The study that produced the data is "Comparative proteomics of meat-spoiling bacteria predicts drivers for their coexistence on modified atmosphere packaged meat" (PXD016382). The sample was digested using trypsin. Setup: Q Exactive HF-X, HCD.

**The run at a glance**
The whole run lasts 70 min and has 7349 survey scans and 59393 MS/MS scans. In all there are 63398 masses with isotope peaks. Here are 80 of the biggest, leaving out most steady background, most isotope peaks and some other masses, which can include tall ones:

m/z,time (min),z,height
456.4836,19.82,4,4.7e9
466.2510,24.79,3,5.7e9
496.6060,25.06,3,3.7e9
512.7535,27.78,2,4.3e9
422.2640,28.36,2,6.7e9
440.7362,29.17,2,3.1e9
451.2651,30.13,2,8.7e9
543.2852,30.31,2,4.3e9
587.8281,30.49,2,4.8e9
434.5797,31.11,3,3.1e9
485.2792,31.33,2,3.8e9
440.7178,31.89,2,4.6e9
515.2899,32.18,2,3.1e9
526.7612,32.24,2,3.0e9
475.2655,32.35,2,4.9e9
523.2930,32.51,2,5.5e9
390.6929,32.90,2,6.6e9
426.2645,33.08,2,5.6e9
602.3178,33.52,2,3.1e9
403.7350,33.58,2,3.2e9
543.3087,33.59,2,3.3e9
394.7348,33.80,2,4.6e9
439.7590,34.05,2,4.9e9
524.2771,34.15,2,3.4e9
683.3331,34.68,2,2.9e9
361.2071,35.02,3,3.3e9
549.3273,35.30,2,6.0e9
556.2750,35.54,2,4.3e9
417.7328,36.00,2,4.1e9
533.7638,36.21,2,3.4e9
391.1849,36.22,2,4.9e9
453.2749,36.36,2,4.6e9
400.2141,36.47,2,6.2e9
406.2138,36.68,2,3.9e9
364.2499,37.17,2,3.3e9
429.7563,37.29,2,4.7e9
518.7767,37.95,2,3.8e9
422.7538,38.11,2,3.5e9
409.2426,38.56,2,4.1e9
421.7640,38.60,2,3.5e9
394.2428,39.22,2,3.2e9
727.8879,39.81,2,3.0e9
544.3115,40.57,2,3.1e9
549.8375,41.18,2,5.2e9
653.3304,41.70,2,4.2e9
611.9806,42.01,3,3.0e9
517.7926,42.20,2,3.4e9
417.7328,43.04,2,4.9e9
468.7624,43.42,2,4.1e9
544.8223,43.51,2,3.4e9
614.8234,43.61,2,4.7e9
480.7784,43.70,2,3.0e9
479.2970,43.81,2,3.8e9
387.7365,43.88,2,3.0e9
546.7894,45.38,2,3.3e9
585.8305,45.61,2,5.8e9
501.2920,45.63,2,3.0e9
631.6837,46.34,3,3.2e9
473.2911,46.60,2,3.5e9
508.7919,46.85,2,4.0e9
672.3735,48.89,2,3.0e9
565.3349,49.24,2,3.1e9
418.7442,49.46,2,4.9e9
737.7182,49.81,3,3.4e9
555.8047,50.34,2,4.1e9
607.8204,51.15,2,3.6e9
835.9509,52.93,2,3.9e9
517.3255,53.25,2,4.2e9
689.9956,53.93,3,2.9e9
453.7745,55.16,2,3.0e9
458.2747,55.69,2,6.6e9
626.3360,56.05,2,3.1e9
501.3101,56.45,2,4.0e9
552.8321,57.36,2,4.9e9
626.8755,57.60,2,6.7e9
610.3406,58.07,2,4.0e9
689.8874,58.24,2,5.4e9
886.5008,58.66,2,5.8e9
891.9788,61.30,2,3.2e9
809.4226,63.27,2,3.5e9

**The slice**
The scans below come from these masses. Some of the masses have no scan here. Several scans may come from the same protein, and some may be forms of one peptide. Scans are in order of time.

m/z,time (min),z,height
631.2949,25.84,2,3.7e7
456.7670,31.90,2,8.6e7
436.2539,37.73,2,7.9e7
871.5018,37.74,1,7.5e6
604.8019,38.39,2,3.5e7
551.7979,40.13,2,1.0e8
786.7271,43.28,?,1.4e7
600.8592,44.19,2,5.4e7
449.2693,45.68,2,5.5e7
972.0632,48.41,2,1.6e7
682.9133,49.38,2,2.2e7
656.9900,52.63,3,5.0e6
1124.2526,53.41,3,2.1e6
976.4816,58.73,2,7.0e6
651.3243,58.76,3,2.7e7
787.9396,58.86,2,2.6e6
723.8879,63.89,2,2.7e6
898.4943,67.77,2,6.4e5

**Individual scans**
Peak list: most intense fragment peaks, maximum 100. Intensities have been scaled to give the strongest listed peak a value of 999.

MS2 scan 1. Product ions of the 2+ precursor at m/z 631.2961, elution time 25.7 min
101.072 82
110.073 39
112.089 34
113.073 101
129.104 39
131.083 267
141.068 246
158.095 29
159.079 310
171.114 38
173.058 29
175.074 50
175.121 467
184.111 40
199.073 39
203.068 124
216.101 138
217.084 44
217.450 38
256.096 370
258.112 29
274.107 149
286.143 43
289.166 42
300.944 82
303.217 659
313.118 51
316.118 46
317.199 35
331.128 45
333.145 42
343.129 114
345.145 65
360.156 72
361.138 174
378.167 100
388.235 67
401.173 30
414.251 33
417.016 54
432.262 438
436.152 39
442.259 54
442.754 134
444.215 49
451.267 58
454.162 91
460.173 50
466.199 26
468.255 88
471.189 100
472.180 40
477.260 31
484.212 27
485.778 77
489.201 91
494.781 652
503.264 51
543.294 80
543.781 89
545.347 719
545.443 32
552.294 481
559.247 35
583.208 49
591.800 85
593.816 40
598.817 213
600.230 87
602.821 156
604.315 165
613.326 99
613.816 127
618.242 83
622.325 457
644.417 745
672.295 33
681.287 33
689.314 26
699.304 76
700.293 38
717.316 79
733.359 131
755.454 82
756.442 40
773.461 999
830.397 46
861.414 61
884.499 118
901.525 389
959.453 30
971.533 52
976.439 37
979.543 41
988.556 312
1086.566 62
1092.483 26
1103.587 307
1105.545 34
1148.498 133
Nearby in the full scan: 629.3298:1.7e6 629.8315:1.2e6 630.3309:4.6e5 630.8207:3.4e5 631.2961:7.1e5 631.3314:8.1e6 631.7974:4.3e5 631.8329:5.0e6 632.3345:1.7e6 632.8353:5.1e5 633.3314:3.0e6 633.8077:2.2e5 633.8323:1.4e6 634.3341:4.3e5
Possible peptides: {"IGDDQETDAAAR": 0.90}
Protein: DNA 3'-5' helicase (C122C_0276, A0A9Q3SV67)
Peak labels:
m/z 175.121: y_1
m/z 604.315: y_6
m/z 1148.498: y_11
m/z 733.359: y_7
m/z 101.072: Imm-Q
m/z 388.235: y_4
m/z 861.414: y_8
m/z 503.264: y_5
m/z 286.143: b_3
m/z 171.114: b_2
m/z 976.439: y_9
m/z 317.199: y_3
m/z 112.089: Imm-R-17
m/z 401.173: b_4
m/z 158.095: y_1-17
Likely also present: GTDSQEVIEKR [z=2] - b_2 159.079, b_3 274.107, y_2 303.217, b_4 361.138, y_3 432.262, b_5 489.201, y_4 545.347, b_6 618.242, y_5 644.417, b_7 717.316, y_6 773.461, b_8 830.397, y_7 901.525, y_8 988.556, y_9 1103.587

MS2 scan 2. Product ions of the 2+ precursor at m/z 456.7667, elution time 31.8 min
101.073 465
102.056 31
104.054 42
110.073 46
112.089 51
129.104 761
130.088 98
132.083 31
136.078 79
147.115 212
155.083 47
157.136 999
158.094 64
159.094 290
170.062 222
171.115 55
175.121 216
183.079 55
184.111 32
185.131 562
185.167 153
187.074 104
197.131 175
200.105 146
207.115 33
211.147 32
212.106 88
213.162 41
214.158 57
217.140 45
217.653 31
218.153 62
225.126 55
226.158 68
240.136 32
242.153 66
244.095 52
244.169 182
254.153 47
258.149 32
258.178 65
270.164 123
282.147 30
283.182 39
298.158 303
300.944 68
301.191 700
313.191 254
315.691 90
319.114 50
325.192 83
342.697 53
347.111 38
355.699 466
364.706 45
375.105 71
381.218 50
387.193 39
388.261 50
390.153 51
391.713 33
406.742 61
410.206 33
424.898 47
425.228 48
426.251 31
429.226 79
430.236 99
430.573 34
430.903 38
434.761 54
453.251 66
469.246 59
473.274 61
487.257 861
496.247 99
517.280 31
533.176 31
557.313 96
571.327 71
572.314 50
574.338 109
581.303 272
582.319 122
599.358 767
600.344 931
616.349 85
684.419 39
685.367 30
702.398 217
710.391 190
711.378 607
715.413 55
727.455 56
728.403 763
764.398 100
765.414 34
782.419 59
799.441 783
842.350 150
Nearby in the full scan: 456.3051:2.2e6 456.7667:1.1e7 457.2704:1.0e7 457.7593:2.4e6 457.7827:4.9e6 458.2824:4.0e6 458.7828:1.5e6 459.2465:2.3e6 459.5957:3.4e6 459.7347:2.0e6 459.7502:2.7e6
Possible peptides: {"LAQLGEGPK": 0.99}
Protein: DNA 3'-5' helicase (C122C_0276, A0A9Q3SV67)
Peak labels:
m/z 157.136: a_2
m/z 600.344: y_6
m/z 487.257: y_5
m/z 799.441: y_8
m/z 728.403: y_7
m/z 129.104: y_1-18
m/z 301.191: y_3
m/z 711.378: y_7-17
m/z 185.131: b_2
m/z 355.699: y_7-18(2+)
m/z 101.073: Imm-Q
m/z 313.191: b_3
m/z 147.115: y_1
m/z 710.391: y_7-18
m/z 244.169: y_2
m/z 200.105: internal AQ
m/z 187.074: internal GE
m/z 430.236: y_4
m/z 130.088: y_1-17
m/z 226.158: y_2-18
m/z 242.153: internal QL
m/z 469.246: y_5-18
m/z 782.419: y_8-17
m/z 214.158: internal QL-28
m/z 171.115: internal LG
m/z 244.095: internal GEG
m/z 155.083: internal GP
m/z 364.706: y_7(2+)
m/z 283.182: y_3-18
m/z 391.713: y_8-17(2+)
m/z 102.056: Imm-E

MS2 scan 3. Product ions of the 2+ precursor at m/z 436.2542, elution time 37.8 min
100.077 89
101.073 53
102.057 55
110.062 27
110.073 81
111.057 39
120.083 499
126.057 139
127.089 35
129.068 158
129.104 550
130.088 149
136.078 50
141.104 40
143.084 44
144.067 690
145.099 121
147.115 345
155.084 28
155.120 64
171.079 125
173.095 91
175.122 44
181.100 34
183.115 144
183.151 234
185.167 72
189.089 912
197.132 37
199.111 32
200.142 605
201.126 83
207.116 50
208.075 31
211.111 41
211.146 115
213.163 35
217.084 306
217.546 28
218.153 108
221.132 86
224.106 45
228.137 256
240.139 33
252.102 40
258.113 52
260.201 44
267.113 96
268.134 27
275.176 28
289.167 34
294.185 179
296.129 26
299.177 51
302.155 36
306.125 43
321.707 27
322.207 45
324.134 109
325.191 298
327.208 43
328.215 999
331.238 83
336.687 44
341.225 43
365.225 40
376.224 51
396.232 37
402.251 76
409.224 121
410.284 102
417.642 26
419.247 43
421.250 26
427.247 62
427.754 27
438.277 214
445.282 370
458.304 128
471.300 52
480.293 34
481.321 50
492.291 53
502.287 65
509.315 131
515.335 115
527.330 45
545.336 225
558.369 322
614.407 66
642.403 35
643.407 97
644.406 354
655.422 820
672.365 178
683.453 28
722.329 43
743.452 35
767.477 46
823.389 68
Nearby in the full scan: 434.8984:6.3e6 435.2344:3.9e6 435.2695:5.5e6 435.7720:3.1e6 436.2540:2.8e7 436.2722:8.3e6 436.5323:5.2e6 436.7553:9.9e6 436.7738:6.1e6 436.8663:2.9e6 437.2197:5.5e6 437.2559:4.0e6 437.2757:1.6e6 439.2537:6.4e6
Possible peptides: {"DTPINLAK": 0.99}
Protein: DNA 3'-5' helicase (C122C_0276, A0A9Q3SV67)
Peak labels:
m/z 328.215: y_6(2+)
m/z 189.089: a_2
m/z 655.422: y_6
m/z 200.142: y_2-18
m/z 129.104: y_1-18
m/z 445.282: y_4
m/z 147.115: y_1
m/z 558.369: y_5
m/z 217.084: b_2
m/z 325.191: internal PIN
m/z 438.277: internal PINL
m/z 130.088: y_1-17
m/z 509.315: internal PINLA
m/z 218.153: y_2
m/z 331.238: y_3
m/z 201.126: y_2-17
m/z 427.247: prec-18(2+)
m/z 299.177: internal NLA
m/z 341.225: internal INL
m/z 296.129: b_3-18

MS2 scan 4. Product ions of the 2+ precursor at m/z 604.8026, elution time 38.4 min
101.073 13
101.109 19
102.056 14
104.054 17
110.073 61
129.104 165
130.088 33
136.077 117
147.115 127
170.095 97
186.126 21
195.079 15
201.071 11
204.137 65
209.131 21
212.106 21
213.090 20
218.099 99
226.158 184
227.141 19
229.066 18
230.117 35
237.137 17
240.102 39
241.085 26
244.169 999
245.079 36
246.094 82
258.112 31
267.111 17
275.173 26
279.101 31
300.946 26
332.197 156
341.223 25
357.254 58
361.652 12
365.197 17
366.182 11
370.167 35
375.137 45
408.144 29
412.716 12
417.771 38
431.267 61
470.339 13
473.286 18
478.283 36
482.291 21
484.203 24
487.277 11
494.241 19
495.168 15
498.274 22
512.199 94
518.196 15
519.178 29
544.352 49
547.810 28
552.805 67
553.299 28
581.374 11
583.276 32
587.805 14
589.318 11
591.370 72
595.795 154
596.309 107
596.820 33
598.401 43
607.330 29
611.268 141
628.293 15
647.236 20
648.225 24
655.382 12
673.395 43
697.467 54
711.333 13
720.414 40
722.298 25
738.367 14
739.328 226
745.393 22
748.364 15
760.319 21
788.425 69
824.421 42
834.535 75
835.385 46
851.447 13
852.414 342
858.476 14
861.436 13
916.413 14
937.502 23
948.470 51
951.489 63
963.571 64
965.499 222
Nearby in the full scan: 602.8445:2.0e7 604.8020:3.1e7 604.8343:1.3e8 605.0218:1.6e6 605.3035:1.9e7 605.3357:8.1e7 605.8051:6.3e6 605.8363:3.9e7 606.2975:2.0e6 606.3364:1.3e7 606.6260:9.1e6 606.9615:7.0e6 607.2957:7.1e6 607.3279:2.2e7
Possible peptides: {"QEYDELVGAGK": 0.99}
Protein: DNA 3'-5' helicase (C122C_0276, A0A9Q3SV67)
Peak labels:
m/z 129.104: y_1-18
m/z 332.197: y_4
m/z 595.795: prec-18(2+)
m/z 147.115: y_1
m/z 136.077: Imm-Y
m/z 788.425: y_8
m/z 204.137: y_2
m/z 951.489: y_9
m/z 431.267: y_5
m/z 544.352: y_6
m/z 673.395: y_7
m/z 240.102: b_2-18
m/z 230.117: a_2
m/z 130.088: y_1-17
m/z 258.112: b_2
m/z 408.144: internal EYD
m/z 519.178: b_4-17
m/z 241.085: b_2-17
m/z 275.173: y_3
m/z 341.223: internal LVGA
m/z 648.225: b_5-17
m/z 760.319: b_6-18
m/z 186.126: y_2-18
m/z 647.236: b_5-18
m/z 101.109: Imm-K
m/z 518.196: b_4-18
m/z 102.056: Imm-E
m/z 916.413: b_8-18
m/z 101.073: a_1
m/z 655.382: y_7-18
Likely also present: NMEHVQIIPK [z=2] - y_2 244.169, b_2 246.094, y_3 357.254, b_3 375.137, y_4 470.339, b_4 512.199, y_5 598.401, b_5 611.268, y_6 697.467, b_6 739.328, y_7 834.535, b_7 852.414, y_8 963.571, b_8 965.499

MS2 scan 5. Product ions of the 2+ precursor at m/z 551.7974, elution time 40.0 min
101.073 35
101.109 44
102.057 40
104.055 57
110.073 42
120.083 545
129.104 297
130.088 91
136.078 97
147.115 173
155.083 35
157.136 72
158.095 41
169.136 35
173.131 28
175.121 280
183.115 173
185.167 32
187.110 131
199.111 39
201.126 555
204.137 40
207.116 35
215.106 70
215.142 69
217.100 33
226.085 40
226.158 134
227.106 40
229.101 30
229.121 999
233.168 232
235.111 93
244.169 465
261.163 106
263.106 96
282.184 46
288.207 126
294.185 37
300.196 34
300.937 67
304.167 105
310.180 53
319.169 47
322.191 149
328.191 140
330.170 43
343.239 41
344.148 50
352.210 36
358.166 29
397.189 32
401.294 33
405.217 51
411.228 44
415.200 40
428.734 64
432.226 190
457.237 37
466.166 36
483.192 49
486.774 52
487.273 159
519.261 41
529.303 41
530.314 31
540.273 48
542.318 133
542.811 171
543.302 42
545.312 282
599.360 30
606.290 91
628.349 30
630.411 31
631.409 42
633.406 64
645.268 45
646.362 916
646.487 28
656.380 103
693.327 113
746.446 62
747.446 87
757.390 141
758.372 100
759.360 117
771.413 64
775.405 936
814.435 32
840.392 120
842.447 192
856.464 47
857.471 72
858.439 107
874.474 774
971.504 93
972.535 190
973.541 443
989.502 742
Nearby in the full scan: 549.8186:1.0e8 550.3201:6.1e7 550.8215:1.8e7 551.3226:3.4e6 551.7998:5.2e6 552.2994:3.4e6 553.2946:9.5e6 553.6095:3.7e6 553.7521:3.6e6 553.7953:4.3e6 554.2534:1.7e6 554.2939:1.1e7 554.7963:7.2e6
Possible peptides: {"IDVETLQER": 0.99}
Protein: DNA 3'-5' helicase (C122C_0276, A0A9Q3SV67)
Peak labels:
m/z 229.121: b_2
m/z 775.405: y_6
m/z 646.362: y_5
m/z 874.474: y_7
m/z 989.502: y_8
m/z 201.126: a_2
m/z 545.312: y_4
m/z 175.121: y_1
m/z 432.226: y_3
m/z 757.390: y_6-18
m/z 328.191: b_3
m/z 187.110: internal DV-28
m/z 304.167: y_2
m/z 758.372: y_6-17
m/z 215.106: internal DV
m/z 215.142: internal TL
m/z 428.734: y_7-18(2+)
m/z 310.180: b_3-18
m/z 344.148: internal DVE
m/z 540.273: b_5-18
m/z 856.464: y_7-18
m/z 330.170: internal VET
m/z 158.095: y_1-17
m/z 102.057: Imm-E
m/z 415.200: y_3-17
m/z 457.237: b_4
m/z 101.073: Imm-Q
m/z 300.196: a_3
m/z 628.349: y_5-18
Likely also present: FLADGPNQLK [z=2] - y_1 147.115, b_2 261.163, y_5 599.360, y_6 656.380, y_7 771.413, y_8 842.447

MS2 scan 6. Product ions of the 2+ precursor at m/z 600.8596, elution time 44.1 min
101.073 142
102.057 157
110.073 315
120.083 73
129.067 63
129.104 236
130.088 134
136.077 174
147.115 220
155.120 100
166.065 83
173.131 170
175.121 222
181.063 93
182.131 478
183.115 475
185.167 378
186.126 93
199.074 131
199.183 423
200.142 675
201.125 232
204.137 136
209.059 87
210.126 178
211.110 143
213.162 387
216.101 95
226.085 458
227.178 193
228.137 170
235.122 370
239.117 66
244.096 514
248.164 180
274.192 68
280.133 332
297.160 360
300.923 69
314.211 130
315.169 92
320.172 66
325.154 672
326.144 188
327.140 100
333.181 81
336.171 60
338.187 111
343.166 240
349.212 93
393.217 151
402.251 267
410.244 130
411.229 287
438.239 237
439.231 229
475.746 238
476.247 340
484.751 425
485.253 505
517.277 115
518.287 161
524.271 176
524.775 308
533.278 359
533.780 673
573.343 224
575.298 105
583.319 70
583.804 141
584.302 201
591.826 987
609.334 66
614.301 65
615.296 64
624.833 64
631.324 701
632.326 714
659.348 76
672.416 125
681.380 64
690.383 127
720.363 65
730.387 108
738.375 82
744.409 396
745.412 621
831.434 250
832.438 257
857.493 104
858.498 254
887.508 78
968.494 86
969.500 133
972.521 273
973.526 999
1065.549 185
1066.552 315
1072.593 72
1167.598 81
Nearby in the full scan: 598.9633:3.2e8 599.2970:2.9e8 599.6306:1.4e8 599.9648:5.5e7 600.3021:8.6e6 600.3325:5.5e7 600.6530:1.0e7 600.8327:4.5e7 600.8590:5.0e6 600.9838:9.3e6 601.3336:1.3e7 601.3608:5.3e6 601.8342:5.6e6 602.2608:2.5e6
Possible peptides: {"ILSSQVGLEVR": 0.80, "other": 0.20}
Protein: DNA 3'-5' helicase (C122C_0276, A0A9Q3SV67), if the peptide is right
Peak labels:
m/z 199.183: a_2
m/z 573.343: y_5
m/z 175.121: y_1
m/z 227.178: b_2
m/z 102.057: Imm-E
m/z 101.073: Imm-Q
m/z 314.211: b_3
m/z 672.416: y_6
m/z 887.508: y_8
m/z 274.192: y_2
Likely also present: QVDLINDNIR [z=2] - b_2 228.137, b_3 343.166, y_3 402.251, y_4 517.277, y_5 631.324, y_6 744.409, y_7 857.493, y_8 972.521

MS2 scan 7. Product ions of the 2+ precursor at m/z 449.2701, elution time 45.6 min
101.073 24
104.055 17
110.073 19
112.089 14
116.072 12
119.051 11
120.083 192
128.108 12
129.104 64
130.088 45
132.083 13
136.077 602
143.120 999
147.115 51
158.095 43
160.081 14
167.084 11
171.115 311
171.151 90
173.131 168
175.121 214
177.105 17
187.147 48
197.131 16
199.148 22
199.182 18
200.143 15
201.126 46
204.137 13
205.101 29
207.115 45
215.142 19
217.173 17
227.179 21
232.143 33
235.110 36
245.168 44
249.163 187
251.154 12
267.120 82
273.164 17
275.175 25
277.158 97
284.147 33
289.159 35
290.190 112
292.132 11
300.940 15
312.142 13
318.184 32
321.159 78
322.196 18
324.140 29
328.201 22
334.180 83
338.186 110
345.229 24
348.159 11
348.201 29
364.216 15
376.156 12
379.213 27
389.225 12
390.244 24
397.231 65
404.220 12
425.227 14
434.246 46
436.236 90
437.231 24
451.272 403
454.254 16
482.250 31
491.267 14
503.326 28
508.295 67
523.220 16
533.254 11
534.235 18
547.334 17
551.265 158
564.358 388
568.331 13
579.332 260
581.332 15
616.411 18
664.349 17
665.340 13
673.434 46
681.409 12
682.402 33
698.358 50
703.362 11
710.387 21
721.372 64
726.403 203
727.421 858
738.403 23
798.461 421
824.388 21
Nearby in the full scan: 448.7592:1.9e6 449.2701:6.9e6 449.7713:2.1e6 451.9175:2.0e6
Possible peptides: {"VAYLLYR": 0.99}
Protein: DNA 3'-5' helicase (C122C_0276, A0A9Q3SV67)
Peak labels:
m/z 143.120: a_2
m/z 727.421: y_5
m/z 136.077: Imm-Y
m/z 798.461: y_6
m/z 451.272: y_3
m/z 564.358: y_4
m/z 171.115: b_2
m/z 175.121: y_1
m/z 249.163: internal YL-28
m/z 338.186: y_2
m/z 277.158: internal YL
m/z 334.180: b_3
m/z 321.159: y_2-17
m/z 434.246: y_3-17
m/z 207.115: internal AY-28
m/z 158.095: y_1-17
m/z 235.110: internal AY
m/z 390.244: internal YLL
m/z 227.179: internal LL
m/z 199.182: internal LL-28
m/z 547.334: y_4-17
m/z 364.216: y_5(2+)
m/z 112.089: Imm-R-17

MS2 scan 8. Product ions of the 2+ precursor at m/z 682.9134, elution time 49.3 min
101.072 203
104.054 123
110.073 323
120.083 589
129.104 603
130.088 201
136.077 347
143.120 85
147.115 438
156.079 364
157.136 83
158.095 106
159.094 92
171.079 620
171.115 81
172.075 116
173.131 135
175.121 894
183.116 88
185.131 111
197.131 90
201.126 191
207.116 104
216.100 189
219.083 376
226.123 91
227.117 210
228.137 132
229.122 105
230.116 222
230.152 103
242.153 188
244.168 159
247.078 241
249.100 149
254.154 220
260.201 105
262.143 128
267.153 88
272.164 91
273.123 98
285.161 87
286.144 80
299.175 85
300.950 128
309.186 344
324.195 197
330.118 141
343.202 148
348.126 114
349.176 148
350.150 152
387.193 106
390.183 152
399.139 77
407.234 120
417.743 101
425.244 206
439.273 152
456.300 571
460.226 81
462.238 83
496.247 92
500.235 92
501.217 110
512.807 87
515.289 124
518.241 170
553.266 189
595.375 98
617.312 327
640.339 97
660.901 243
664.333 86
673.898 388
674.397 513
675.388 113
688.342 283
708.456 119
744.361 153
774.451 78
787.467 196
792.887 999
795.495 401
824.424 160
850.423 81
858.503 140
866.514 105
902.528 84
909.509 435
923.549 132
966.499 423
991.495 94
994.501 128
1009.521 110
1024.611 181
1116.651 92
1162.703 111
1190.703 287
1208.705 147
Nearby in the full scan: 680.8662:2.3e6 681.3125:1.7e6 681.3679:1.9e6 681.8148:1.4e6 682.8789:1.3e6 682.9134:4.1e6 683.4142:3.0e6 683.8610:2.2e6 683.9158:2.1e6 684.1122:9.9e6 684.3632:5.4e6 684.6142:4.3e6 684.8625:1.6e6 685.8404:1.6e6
Possible peptides: {"(-17.03)-QIVTQSLRPLAR": 0.90}
Protein: DNA 3'-5' helicase (C122C_0276, A0A9Q3SV67)
Peak labels:
m/z 175.121: y_1
m/z 456.300: y_4
m/z 674.397: prec-17(2+)
m/z 795.495: y_7-17
m/z 1190.703: b_11
m/z 425.244: b_4
m/z 101.072: Imm-Q
m/z 324.195: b_3
m/z 1024.611: y_9-17
m/z 439.273: y_4-17
m/z 923.549: y_8-17
m/z 407.234: b_4-18
m/z 708.456: y_6-17
m/z 1162.703: a_11
m/z 158.095: y_1-17
m/z 207.116: b_2-18
m/z 595.375: y_5-17
m/z 640.339: b_6
m/z 197.131: a_2
m/z 512.807: y_9-17(2+)

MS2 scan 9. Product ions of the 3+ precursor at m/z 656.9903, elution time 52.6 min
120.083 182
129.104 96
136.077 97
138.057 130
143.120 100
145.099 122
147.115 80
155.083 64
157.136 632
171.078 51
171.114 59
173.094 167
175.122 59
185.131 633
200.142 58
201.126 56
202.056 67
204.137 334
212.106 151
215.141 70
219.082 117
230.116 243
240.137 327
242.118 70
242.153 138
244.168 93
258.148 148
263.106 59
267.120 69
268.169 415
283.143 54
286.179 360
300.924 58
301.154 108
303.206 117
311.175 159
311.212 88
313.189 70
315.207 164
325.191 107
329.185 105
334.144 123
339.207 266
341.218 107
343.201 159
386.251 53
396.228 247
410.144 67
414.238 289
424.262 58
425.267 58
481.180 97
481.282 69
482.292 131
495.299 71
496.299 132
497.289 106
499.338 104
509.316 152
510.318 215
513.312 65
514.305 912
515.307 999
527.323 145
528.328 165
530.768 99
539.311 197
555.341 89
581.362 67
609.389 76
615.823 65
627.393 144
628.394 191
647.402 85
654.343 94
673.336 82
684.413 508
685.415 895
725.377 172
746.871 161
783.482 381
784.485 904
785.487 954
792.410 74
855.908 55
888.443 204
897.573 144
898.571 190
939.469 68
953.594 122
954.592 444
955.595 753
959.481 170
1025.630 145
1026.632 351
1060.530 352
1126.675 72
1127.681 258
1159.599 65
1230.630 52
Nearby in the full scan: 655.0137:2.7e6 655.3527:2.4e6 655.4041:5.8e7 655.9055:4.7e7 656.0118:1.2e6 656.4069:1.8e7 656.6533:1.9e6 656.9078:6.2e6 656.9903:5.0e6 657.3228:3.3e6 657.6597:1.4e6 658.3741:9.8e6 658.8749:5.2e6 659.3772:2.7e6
Possible peptides: {"GSLAM(+15.99)FDAVTAYADHLNR at M+1": 0.90}
Protein: DNA 3'-5' helicase (C122C_0276, A0A9Q3SV67)
Peak labels:
m/z 1060.530: y_9
m/z 240.137: b_3-18
m/z 888.443: y_7
m/z 539.311: y_4
m/z 120.083: Imm-F
m/z 725.377: y_6
m/z 959.481: y_8
m/z 746.871: y_13(2+)
m/z 311.175: b_4-18
m/z 258.148: b_3
m/z 329.185: b_4
m/z 530.768: y_9(2+)
m/z 136.077: Imm-Y
m/z 654.343: y_5
m/z 673.336: y_12(2+)
m/z 615.823: y_11(2+)
m/z 1159.599: y_10
m/z 175.122: y_1
m/z 855.908: y_15(2+)
m/z 1230.630: y_11

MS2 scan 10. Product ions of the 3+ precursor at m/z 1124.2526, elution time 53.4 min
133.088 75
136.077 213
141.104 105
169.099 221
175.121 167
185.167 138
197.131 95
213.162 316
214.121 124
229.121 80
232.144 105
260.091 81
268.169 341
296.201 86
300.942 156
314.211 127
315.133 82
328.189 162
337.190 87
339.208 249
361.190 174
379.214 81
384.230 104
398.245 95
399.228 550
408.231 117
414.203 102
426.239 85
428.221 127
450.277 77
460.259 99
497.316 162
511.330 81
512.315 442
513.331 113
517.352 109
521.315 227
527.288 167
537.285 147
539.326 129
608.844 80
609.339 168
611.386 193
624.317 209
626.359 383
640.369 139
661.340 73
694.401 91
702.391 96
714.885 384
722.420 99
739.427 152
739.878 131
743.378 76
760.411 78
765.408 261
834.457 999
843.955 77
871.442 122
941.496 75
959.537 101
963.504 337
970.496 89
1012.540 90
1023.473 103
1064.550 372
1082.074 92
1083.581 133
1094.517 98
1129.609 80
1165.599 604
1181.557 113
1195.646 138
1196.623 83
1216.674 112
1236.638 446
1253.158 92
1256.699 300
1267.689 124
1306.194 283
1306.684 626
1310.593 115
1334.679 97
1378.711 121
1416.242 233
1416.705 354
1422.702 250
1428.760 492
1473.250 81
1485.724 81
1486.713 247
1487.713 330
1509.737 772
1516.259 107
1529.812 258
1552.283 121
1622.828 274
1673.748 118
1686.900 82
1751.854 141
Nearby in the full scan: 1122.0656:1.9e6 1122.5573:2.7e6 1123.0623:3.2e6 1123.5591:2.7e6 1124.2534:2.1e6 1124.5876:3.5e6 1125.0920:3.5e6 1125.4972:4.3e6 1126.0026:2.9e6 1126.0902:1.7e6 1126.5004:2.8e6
Possible peptides: {"APVASIYYDGGIGNVSYITPDGTQEANVTLKR at M+1": 0.90}
Protein: DNA 3'-5' helicase (C122C_0276, A0A9Q3SV67)
Peak labels:
m/z 1428.760: y_13
m/z 714.885: y_13(2+)
m/z 268.169: b_3
m/z 765.408: y_14(2+)
m/z 1529.812: y_14
m/z 339.208: b_4
m/z 521.315: b_6-18
m/z 169.099: b_2
m/z 136.077: Imm-Y
m/z 175.121: y_1
m/z 1195.646: y_23(2+)
m/z 539.326: b_6
m/z 314.211: internal VTL
m/z 408.231: b_5-18
m/z 1216.674: y_11
m/z 517.352: y_4
m/z 1516.259: y_28(2+)
m/z 141.104: a_2
m/z 384.230: internal IGNV
m/z 414.203: internal EANV
m/z 1334.679: y_25(2+)
m/z 702.391: b_7
m/z 398.245: a_5
m/z 1253.158: y_24(2+)
m/z 1082.074: y_20(2+)
m/z 296.201: internal VTL-18
m/z 426.239: b_5
m/z 315.133: internal EAN
m/z 511.330: a_6
m/z 608.844: y_11(2+)
m/z 1129.609: y_21-18(2+)

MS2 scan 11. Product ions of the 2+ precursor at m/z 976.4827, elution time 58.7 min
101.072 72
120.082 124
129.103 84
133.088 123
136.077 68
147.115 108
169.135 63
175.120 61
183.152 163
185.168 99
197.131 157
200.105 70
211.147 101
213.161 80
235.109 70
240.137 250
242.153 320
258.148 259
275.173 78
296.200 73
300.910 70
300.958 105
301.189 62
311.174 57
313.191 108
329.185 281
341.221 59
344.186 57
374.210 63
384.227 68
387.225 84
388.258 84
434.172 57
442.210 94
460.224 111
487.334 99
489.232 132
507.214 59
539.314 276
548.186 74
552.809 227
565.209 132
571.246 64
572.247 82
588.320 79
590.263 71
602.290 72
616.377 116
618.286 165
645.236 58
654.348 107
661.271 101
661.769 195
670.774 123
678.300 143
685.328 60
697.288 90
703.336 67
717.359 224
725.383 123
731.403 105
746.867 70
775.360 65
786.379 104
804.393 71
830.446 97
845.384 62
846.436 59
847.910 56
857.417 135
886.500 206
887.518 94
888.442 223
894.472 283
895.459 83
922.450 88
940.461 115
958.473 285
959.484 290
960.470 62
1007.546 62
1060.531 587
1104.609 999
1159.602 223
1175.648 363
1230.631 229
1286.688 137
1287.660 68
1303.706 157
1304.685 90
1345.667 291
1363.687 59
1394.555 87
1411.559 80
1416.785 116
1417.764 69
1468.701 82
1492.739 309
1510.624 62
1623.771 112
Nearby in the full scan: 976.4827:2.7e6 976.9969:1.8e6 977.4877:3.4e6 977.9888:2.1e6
Possible peptides: {"GSLAMFDAVTAYADHLNR": 0.99}
Protein: DNA 3'-5' helicase (C122C_0276, A0A9Q3SV67)
Peak labels:
m/z 1060.531: y_9
m/z 1492.739: y_13
m/z 1345.667: y_12
m/z 959.484: y_8
m/z 329.185: b_4
m/z 539.314: y_4
m/z 258.148: b_3
m/z 240.137: b_3-18
m/z 1230.631: y_11
m/z 888.442: y_7
m/z 1159.602: y_10
m/z 120.082: Imm-F
m/z 725.383: y_6
m/z 1623.771: y_14
m/z 460.224: b_5
m/z 654.348: y_5
m/z 442.210: b_5-18
m/z 895.459: y_16-18(2+)
m/z 746.867: y_13(2+)
m/z 136.077: Imm-Y
m/z 775.360: b_8-18
m/z 301.189: a_4
m/z 175.120: y_1
m/z 311.174: b_4-18
m/z 847.910: y_15(2+)

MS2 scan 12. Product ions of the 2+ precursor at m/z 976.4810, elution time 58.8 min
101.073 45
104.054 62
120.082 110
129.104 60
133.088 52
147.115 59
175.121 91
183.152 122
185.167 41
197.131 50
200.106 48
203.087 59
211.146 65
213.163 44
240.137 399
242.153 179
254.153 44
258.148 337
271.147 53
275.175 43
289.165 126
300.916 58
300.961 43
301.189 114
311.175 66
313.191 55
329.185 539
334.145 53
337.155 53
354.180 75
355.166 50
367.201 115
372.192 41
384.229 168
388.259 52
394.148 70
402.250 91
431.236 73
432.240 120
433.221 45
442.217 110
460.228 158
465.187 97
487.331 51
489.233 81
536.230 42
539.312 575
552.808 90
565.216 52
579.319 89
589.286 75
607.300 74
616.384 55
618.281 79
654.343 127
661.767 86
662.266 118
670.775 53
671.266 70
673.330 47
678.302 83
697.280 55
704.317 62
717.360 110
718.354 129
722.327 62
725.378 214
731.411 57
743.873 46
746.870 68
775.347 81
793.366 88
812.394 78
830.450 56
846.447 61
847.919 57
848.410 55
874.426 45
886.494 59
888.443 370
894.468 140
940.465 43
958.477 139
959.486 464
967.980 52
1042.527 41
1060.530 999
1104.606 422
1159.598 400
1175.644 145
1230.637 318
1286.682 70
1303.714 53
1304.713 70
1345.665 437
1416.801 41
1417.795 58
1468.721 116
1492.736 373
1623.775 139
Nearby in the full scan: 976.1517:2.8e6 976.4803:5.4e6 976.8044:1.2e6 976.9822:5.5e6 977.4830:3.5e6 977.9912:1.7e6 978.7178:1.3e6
Same precursor as scan 11 and at about the same time. Shared peaks include scan 11's y_9, y_10, y_11, y_12, y_13, y_13(2+), y_14 and y_15(2+).
Possible peptides: {"GSLAMFDAVTAYADHLNR": 0.99}
Protein: DNA 3'-5' helicase (C122C_0276, A0A9Q3SV67)
Peak labels:
m/z 1060.530: y_9
m/z 539.312: y_4
m/z 329.185: b_4
m/z 959.486: y_8
m/z 1345.665: y_12
m/z 1159.598: y_10
m/z 240.137: b_3-18
m/z 1492.736: y_13
m/z 888.443: y_7
m/z 258.148: b_3
m/z 1230.637: y_11
m/z 725.378: y_6
m/z 460.228: b_5
m/z 1623.775: y_14
m/z 654.343: y_5
m/z 289.165: y_2
m/z 301.189: a_4
m/z 442.217: b_5-18
m/z 120.082: Imm-F
m/z 465.187: internal AMFD
m/z 402.250: y_3
m/z 175.121: y_1
m/z 793.366: b_8
m/z 775.347: b_8-18
m/z 812.394: y_14(2+)
m/z 589.286: b_6-18
m/z 607.300: b_6
m/z 394.148: internal MFD
m/z 746.870: y_13(2+)
m/z 311.175: b_4-18
m/z 704.317: b_7-18
m/z 104.054: Imm-M
m/z 722.327: b_7
m/z 203.087: internal AM
m/z 847.919: y_15(2+)
m/z 334.145: internal FDA
m/z 673.330: y_12(2+)
m/z 874.426: b_9-18
m/z 1042.527: y_9-18

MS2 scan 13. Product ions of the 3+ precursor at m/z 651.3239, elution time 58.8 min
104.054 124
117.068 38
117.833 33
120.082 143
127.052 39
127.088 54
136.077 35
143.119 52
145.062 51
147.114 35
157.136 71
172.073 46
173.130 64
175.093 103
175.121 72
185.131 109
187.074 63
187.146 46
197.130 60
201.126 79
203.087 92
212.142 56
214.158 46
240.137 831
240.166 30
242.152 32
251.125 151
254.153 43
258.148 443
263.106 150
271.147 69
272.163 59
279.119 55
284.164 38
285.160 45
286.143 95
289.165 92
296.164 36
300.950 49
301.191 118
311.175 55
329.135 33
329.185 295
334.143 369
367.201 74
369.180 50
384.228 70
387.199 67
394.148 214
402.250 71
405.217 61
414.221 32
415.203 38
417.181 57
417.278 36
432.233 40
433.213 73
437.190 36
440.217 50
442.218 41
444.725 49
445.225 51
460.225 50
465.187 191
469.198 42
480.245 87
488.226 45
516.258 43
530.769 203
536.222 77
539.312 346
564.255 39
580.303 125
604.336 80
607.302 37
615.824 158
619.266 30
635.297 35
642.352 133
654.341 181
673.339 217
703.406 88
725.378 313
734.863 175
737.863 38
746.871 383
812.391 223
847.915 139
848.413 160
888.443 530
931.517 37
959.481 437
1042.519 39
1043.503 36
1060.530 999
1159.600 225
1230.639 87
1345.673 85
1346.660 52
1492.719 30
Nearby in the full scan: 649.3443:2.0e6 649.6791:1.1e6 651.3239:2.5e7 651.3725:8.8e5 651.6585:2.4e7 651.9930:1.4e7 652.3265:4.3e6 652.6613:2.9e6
The same neutral mass as scan 11, at another charge and at about the same time. Shared peaks include that scan's y_7, y_8, y_9, y_10, y_11, y_12, y_13(2+) and y_15(2+).
Possible peptides: {"GSLAMFDAVTAYADHLNR": 0.99}
Protein: DNA 3'-5' helicase (C122C_0276, A0A9Q3SV67)
Peak labels:
m/z 1060.530: y_9
m/z 240.137: b_3-18
m/z 888.443: y_7
m/z 258.148: b_3
m/z 959.481: y_8
m/z 746.871: y_13(2+)
m/z 334.143: internal FDA
m/z 539.312: y_4
m/z 725.378: y_6
m/z 329.185: b_4
m/z 1159.600: y_10
m/z 812.391: y_14(2+)
m/z 673.339: y_12(2+)
m/z 394.148: internal MFD
m/z 530.769: y_9(2+)
m/z 465.187: internal AMFD
m/z 654.341: y_5
m/z 848.413: y_15(2+) isotope
m/z 615.824: y_11(2+)
m/z 251.125: internal MF-28
m/z 263.106: internal FD
m/z 120.082: Imm-F
m/z 847.915: y_15(2+)
m/z 580.303: y_10(2+)
m/z 104.054: Imm-M
m/z 301.191: a_4
m/z 185.131: internal LA
m/z 175.093: internal AM-28
m/z 286.143: internal DAV
m/z 289.165: y_2
m/z 203.087: internal AM
m/z 480.245: y_8(2+)
m/z 1230.639: y_11
m/z 1345.673: y_12
m/z 201.126: internal SL
m/z 433.213: internal FDAV
m/z 175.121: y_1
m/z 157.136: internal LA-28
m/z 402.250: y_3
m/z 173.130: internal SL-28
m/z 187.074: internal DA
m/z 272.163: internal SLA
m/z 311.175: b_4-18
m/z 279.119: internal MF
m/z 145.062: b_2
m/z 445.225: y_7(2+) isotope
m/z 460.225: b_5
m/z 444.725: y_7(2+)
m/z 254.153: internal SLA-18
m/z 442.218: b_5-18
m/z 432.233: a_5
m/z 1042.519: y_9-18
m/z 127.052: b_2-18
m/z 117.068: a_2
m/z 737.863: y_13-18(2+)
m/z 607.302: b_6
m/z 1043.503: y_9-17
m/z 136.077: Imm-Y

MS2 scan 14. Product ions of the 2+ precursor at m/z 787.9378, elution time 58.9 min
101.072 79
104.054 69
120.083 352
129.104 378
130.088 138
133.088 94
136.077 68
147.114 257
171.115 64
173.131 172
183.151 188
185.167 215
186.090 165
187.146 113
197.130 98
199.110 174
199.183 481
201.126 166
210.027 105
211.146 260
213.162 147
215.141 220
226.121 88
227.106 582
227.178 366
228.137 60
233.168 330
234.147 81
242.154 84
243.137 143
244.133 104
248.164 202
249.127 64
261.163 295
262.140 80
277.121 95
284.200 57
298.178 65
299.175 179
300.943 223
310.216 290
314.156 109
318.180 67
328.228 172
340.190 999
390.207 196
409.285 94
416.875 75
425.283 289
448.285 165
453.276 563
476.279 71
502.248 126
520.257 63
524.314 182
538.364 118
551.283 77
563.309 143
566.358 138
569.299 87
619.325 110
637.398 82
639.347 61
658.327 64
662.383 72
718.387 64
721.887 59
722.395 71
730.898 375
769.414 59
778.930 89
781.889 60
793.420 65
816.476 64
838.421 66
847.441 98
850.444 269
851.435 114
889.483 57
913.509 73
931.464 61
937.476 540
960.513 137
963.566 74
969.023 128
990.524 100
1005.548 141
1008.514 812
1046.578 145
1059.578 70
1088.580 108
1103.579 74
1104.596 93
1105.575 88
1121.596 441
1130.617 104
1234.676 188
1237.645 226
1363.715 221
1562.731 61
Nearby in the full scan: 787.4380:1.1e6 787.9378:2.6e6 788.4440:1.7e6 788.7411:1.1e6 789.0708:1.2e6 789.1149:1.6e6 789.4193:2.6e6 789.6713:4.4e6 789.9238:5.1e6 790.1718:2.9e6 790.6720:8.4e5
Possible peptides: {"KDWVELTIENLSK": 0.90}
Protein: DNA 3'-5' helicase (C122C_0276, A0A9Q3SV67)
Peak labels:
m/z 227.106: b_2-17
m/z 129.104: y_1-18
m/z 147.114: y_1
m/z 1046.578: y_9
m/z 130.088: y_1-17
m/z 244.133: b_2
m/z 778.930: prec-18(2+)
m/z 226.121: b_2-18
m/z 234.147: y_2
m/z 658.327: b_5

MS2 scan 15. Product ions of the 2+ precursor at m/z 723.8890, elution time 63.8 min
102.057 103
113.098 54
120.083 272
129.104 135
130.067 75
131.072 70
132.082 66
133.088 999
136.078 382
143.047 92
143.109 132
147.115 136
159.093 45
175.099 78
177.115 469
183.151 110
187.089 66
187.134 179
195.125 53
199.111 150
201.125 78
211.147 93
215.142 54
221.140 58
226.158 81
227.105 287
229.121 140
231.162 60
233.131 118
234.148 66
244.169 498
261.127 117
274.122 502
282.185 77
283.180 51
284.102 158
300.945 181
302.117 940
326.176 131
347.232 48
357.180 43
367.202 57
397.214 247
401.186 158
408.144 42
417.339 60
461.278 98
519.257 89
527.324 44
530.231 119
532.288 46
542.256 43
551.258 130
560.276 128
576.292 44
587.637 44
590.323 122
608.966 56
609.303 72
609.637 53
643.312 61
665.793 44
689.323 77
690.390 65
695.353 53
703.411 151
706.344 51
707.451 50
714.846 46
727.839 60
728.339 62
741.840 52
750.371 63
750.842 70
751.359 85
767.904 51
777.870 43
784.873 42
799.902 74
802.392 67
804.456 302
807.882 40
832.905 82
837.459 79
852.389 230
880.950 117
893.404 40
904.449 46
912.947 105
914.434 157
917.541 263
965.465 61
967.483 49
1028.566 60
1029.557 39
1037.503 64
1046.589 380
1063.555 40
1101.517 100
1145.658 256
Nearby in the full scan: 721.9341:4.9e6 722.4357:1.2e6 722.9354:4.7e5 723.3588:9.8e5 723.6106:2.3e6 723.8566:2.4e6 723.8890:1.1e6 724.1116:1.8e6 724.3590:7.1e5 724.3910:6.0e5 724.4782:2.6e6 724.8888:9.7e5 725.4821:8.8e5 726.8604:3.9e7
Compared with scan 14, the neutral mass is about 128.10 Da lighter. Recurring here: that scan's y_1, y_2 and y_9. Shifted by that mass: that scan's b_5 to 530.231 (b_4 here).
Possible peptides: {"DWVELTIENLSK": 0.99}
Protein: DNA 3'-5' helicase (C122C_0276, A0A9Q3SV67)
Peak labels:
m/z 302.117: b_2
m/z 274.122: a_2
m/z 1046.589: y_9
m/z 804.456: y_7
m/z 917.541: y_8
m/z 1145.658: y_10
m/z 401.186: b_3
m/z 703.411: y_6
m/z 147.115: y_1
m/z 129.104: y_1-18
m/z 590.323: y_5
m/z 530.231: b_4
m/z 102.057: Imm-E
m/z 461.278: y_4
m/z 234.148: y_2
m/z 643.312: b_5
m/z 1028.566: y_9-18
m/z 347.232: y_3
m/z 159.093: Imm-W
m/z 357.180: internal IEN
m/z 1029.557: y_9-17

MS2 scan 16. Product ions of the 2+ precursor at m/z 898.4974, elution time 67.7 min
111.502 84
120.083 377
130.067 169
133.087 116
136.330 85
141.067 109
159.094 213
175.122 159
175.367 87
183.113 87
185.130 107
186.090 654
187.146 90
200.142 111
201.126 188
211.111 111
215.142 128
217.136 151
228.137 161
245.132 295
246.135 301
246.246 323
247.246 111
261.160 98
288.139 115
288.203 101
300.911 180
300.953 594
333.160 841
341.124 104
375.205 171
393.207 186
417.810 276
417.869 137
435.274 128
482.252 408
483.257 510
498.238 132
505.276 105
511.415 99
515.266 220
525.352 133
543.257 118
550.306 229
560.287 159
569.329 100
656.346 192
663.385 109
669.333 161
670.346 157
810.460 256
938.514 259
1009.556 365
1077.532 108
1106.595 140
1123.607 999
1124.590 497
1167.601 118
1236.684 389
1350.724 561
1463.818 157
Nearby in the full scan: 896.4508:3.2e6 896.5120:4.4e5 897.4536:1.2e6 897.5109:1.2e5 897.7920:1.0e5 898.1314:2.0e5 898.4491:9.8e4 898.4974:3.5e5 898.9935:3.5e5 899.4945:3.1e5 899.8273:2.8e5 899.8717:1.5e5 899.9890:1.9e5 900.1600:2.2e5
Possible peptides: {"ANFLNINAQFIDFLR": 0.90}
Protein: DNA 3'-5' helicase (C122C_0276, A0A9Q3SV67)
Peak labels:
m/z 1123.607: y_9
m/z 333.160: b_3
m/z 186.090: b_2
m/z 1350.724: y_11
m/z 1236.684: y_10
m/z 120.083: Imm-F
m/z 1009.556: y_8
m/z 938.514: y_7
m/z 810.460: y_6
m/z 550.306: y_4
m/z 656.346: b_6-17
m/z 375.205: internal NFL
m/z 228.137: internal LN
m/z 175.122: y_1
m/z 560.287: b_5
m/z 1463.818: y_12
m/z 435.274: y_3
m/z 543.257: b_5-17
m/z 200.142: internal LN-28
m/z 663.385: y_5
m/z 505.276: y_8(2+)
m/z 288.203: y_2
m/z 261.160: internal FL

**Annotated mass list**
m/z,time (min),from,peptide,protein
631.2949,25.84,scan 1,IGDDQETDAAAR,DNA 3'-5' helicase (A0A9Q3SV67)
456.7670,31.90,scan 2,LAQLGEGPK,DNA 3'-5' helicase (A0A9Q3SV67)
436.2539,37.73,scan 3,DTPINLAK,DNA 3'-5' helicase (A0A9Q3SV67)
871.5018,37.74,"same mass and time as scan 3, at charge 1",DTPINLAK,DNA 3'-5' helicase (A0A9Q3SV67)
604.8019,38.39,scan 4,QEYDELVGAGK,DNA 3'-5' helicase (A0A9Q3SV67)
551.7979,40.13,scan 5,IDVETLQER,DNA 3'-5' helicase (A0A9Q3SV67)
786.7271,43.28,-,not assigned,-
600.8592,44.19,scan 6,ILSSQVGLEVR (uncertain),"DNA 3'-5' helicase (A0A9Q3SV67), if the peptide is right"
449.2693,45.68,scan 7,VAYLLYR,DNA 3'-5' helicase (A0A9Q3SV67)
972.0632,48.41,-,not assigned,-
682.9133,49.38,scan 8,(-17.03)-QIVTQSLRPLAR,DNA 3'-5' helicase (A0A9Q3SV67)
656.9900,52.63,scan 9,GSLAM(+15.99)FDAVTAYADHLNR at M+1,DNA 3'-5' helicase (A0A9Q3SV67)
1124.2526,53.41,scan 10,APVASIYYDGGIGNVSYITPDGTQEANVTLKR at M+1,DNA 3'-5' helicase (A0A9Q3SV67)
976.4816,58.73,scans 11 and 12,GSLAMFDAVTAYADHLNR,DNA 3'-5' helicase (A0A9Q3SV67)
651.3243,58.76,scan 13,GSLAMFDAVTAYADHLNR,DNA 3'-5' helicase (A0A9Q3SV67)
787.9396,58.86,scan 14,KDWVELTIENLSK,DNA 3'-5' helicase (A0A9Q3SV67)
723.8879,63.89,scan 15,DWVELTIENLSK,DNA 3'-5' helicase (A0A9Q3SV67)
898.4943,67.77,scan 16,ANFLNINAQFIDFLR,DNA 3'-5' helicase (A0A9Q3SV67)

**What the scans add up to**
- Scans 1, 2, 3, 4, 5, 7, 8, 9, 10, 11, 12, 13, 14, 15 and 16: 12 peptides of DNA 3'-5' helicase (C122C_0276, A0A9Q3SV67). These scans cover residues 137-168, 245-251, 302-310, 317-342, 401-424, 427-438, 441-449, 466-477 and 482-496 of its 789 residues. Scan 6 may belong here too.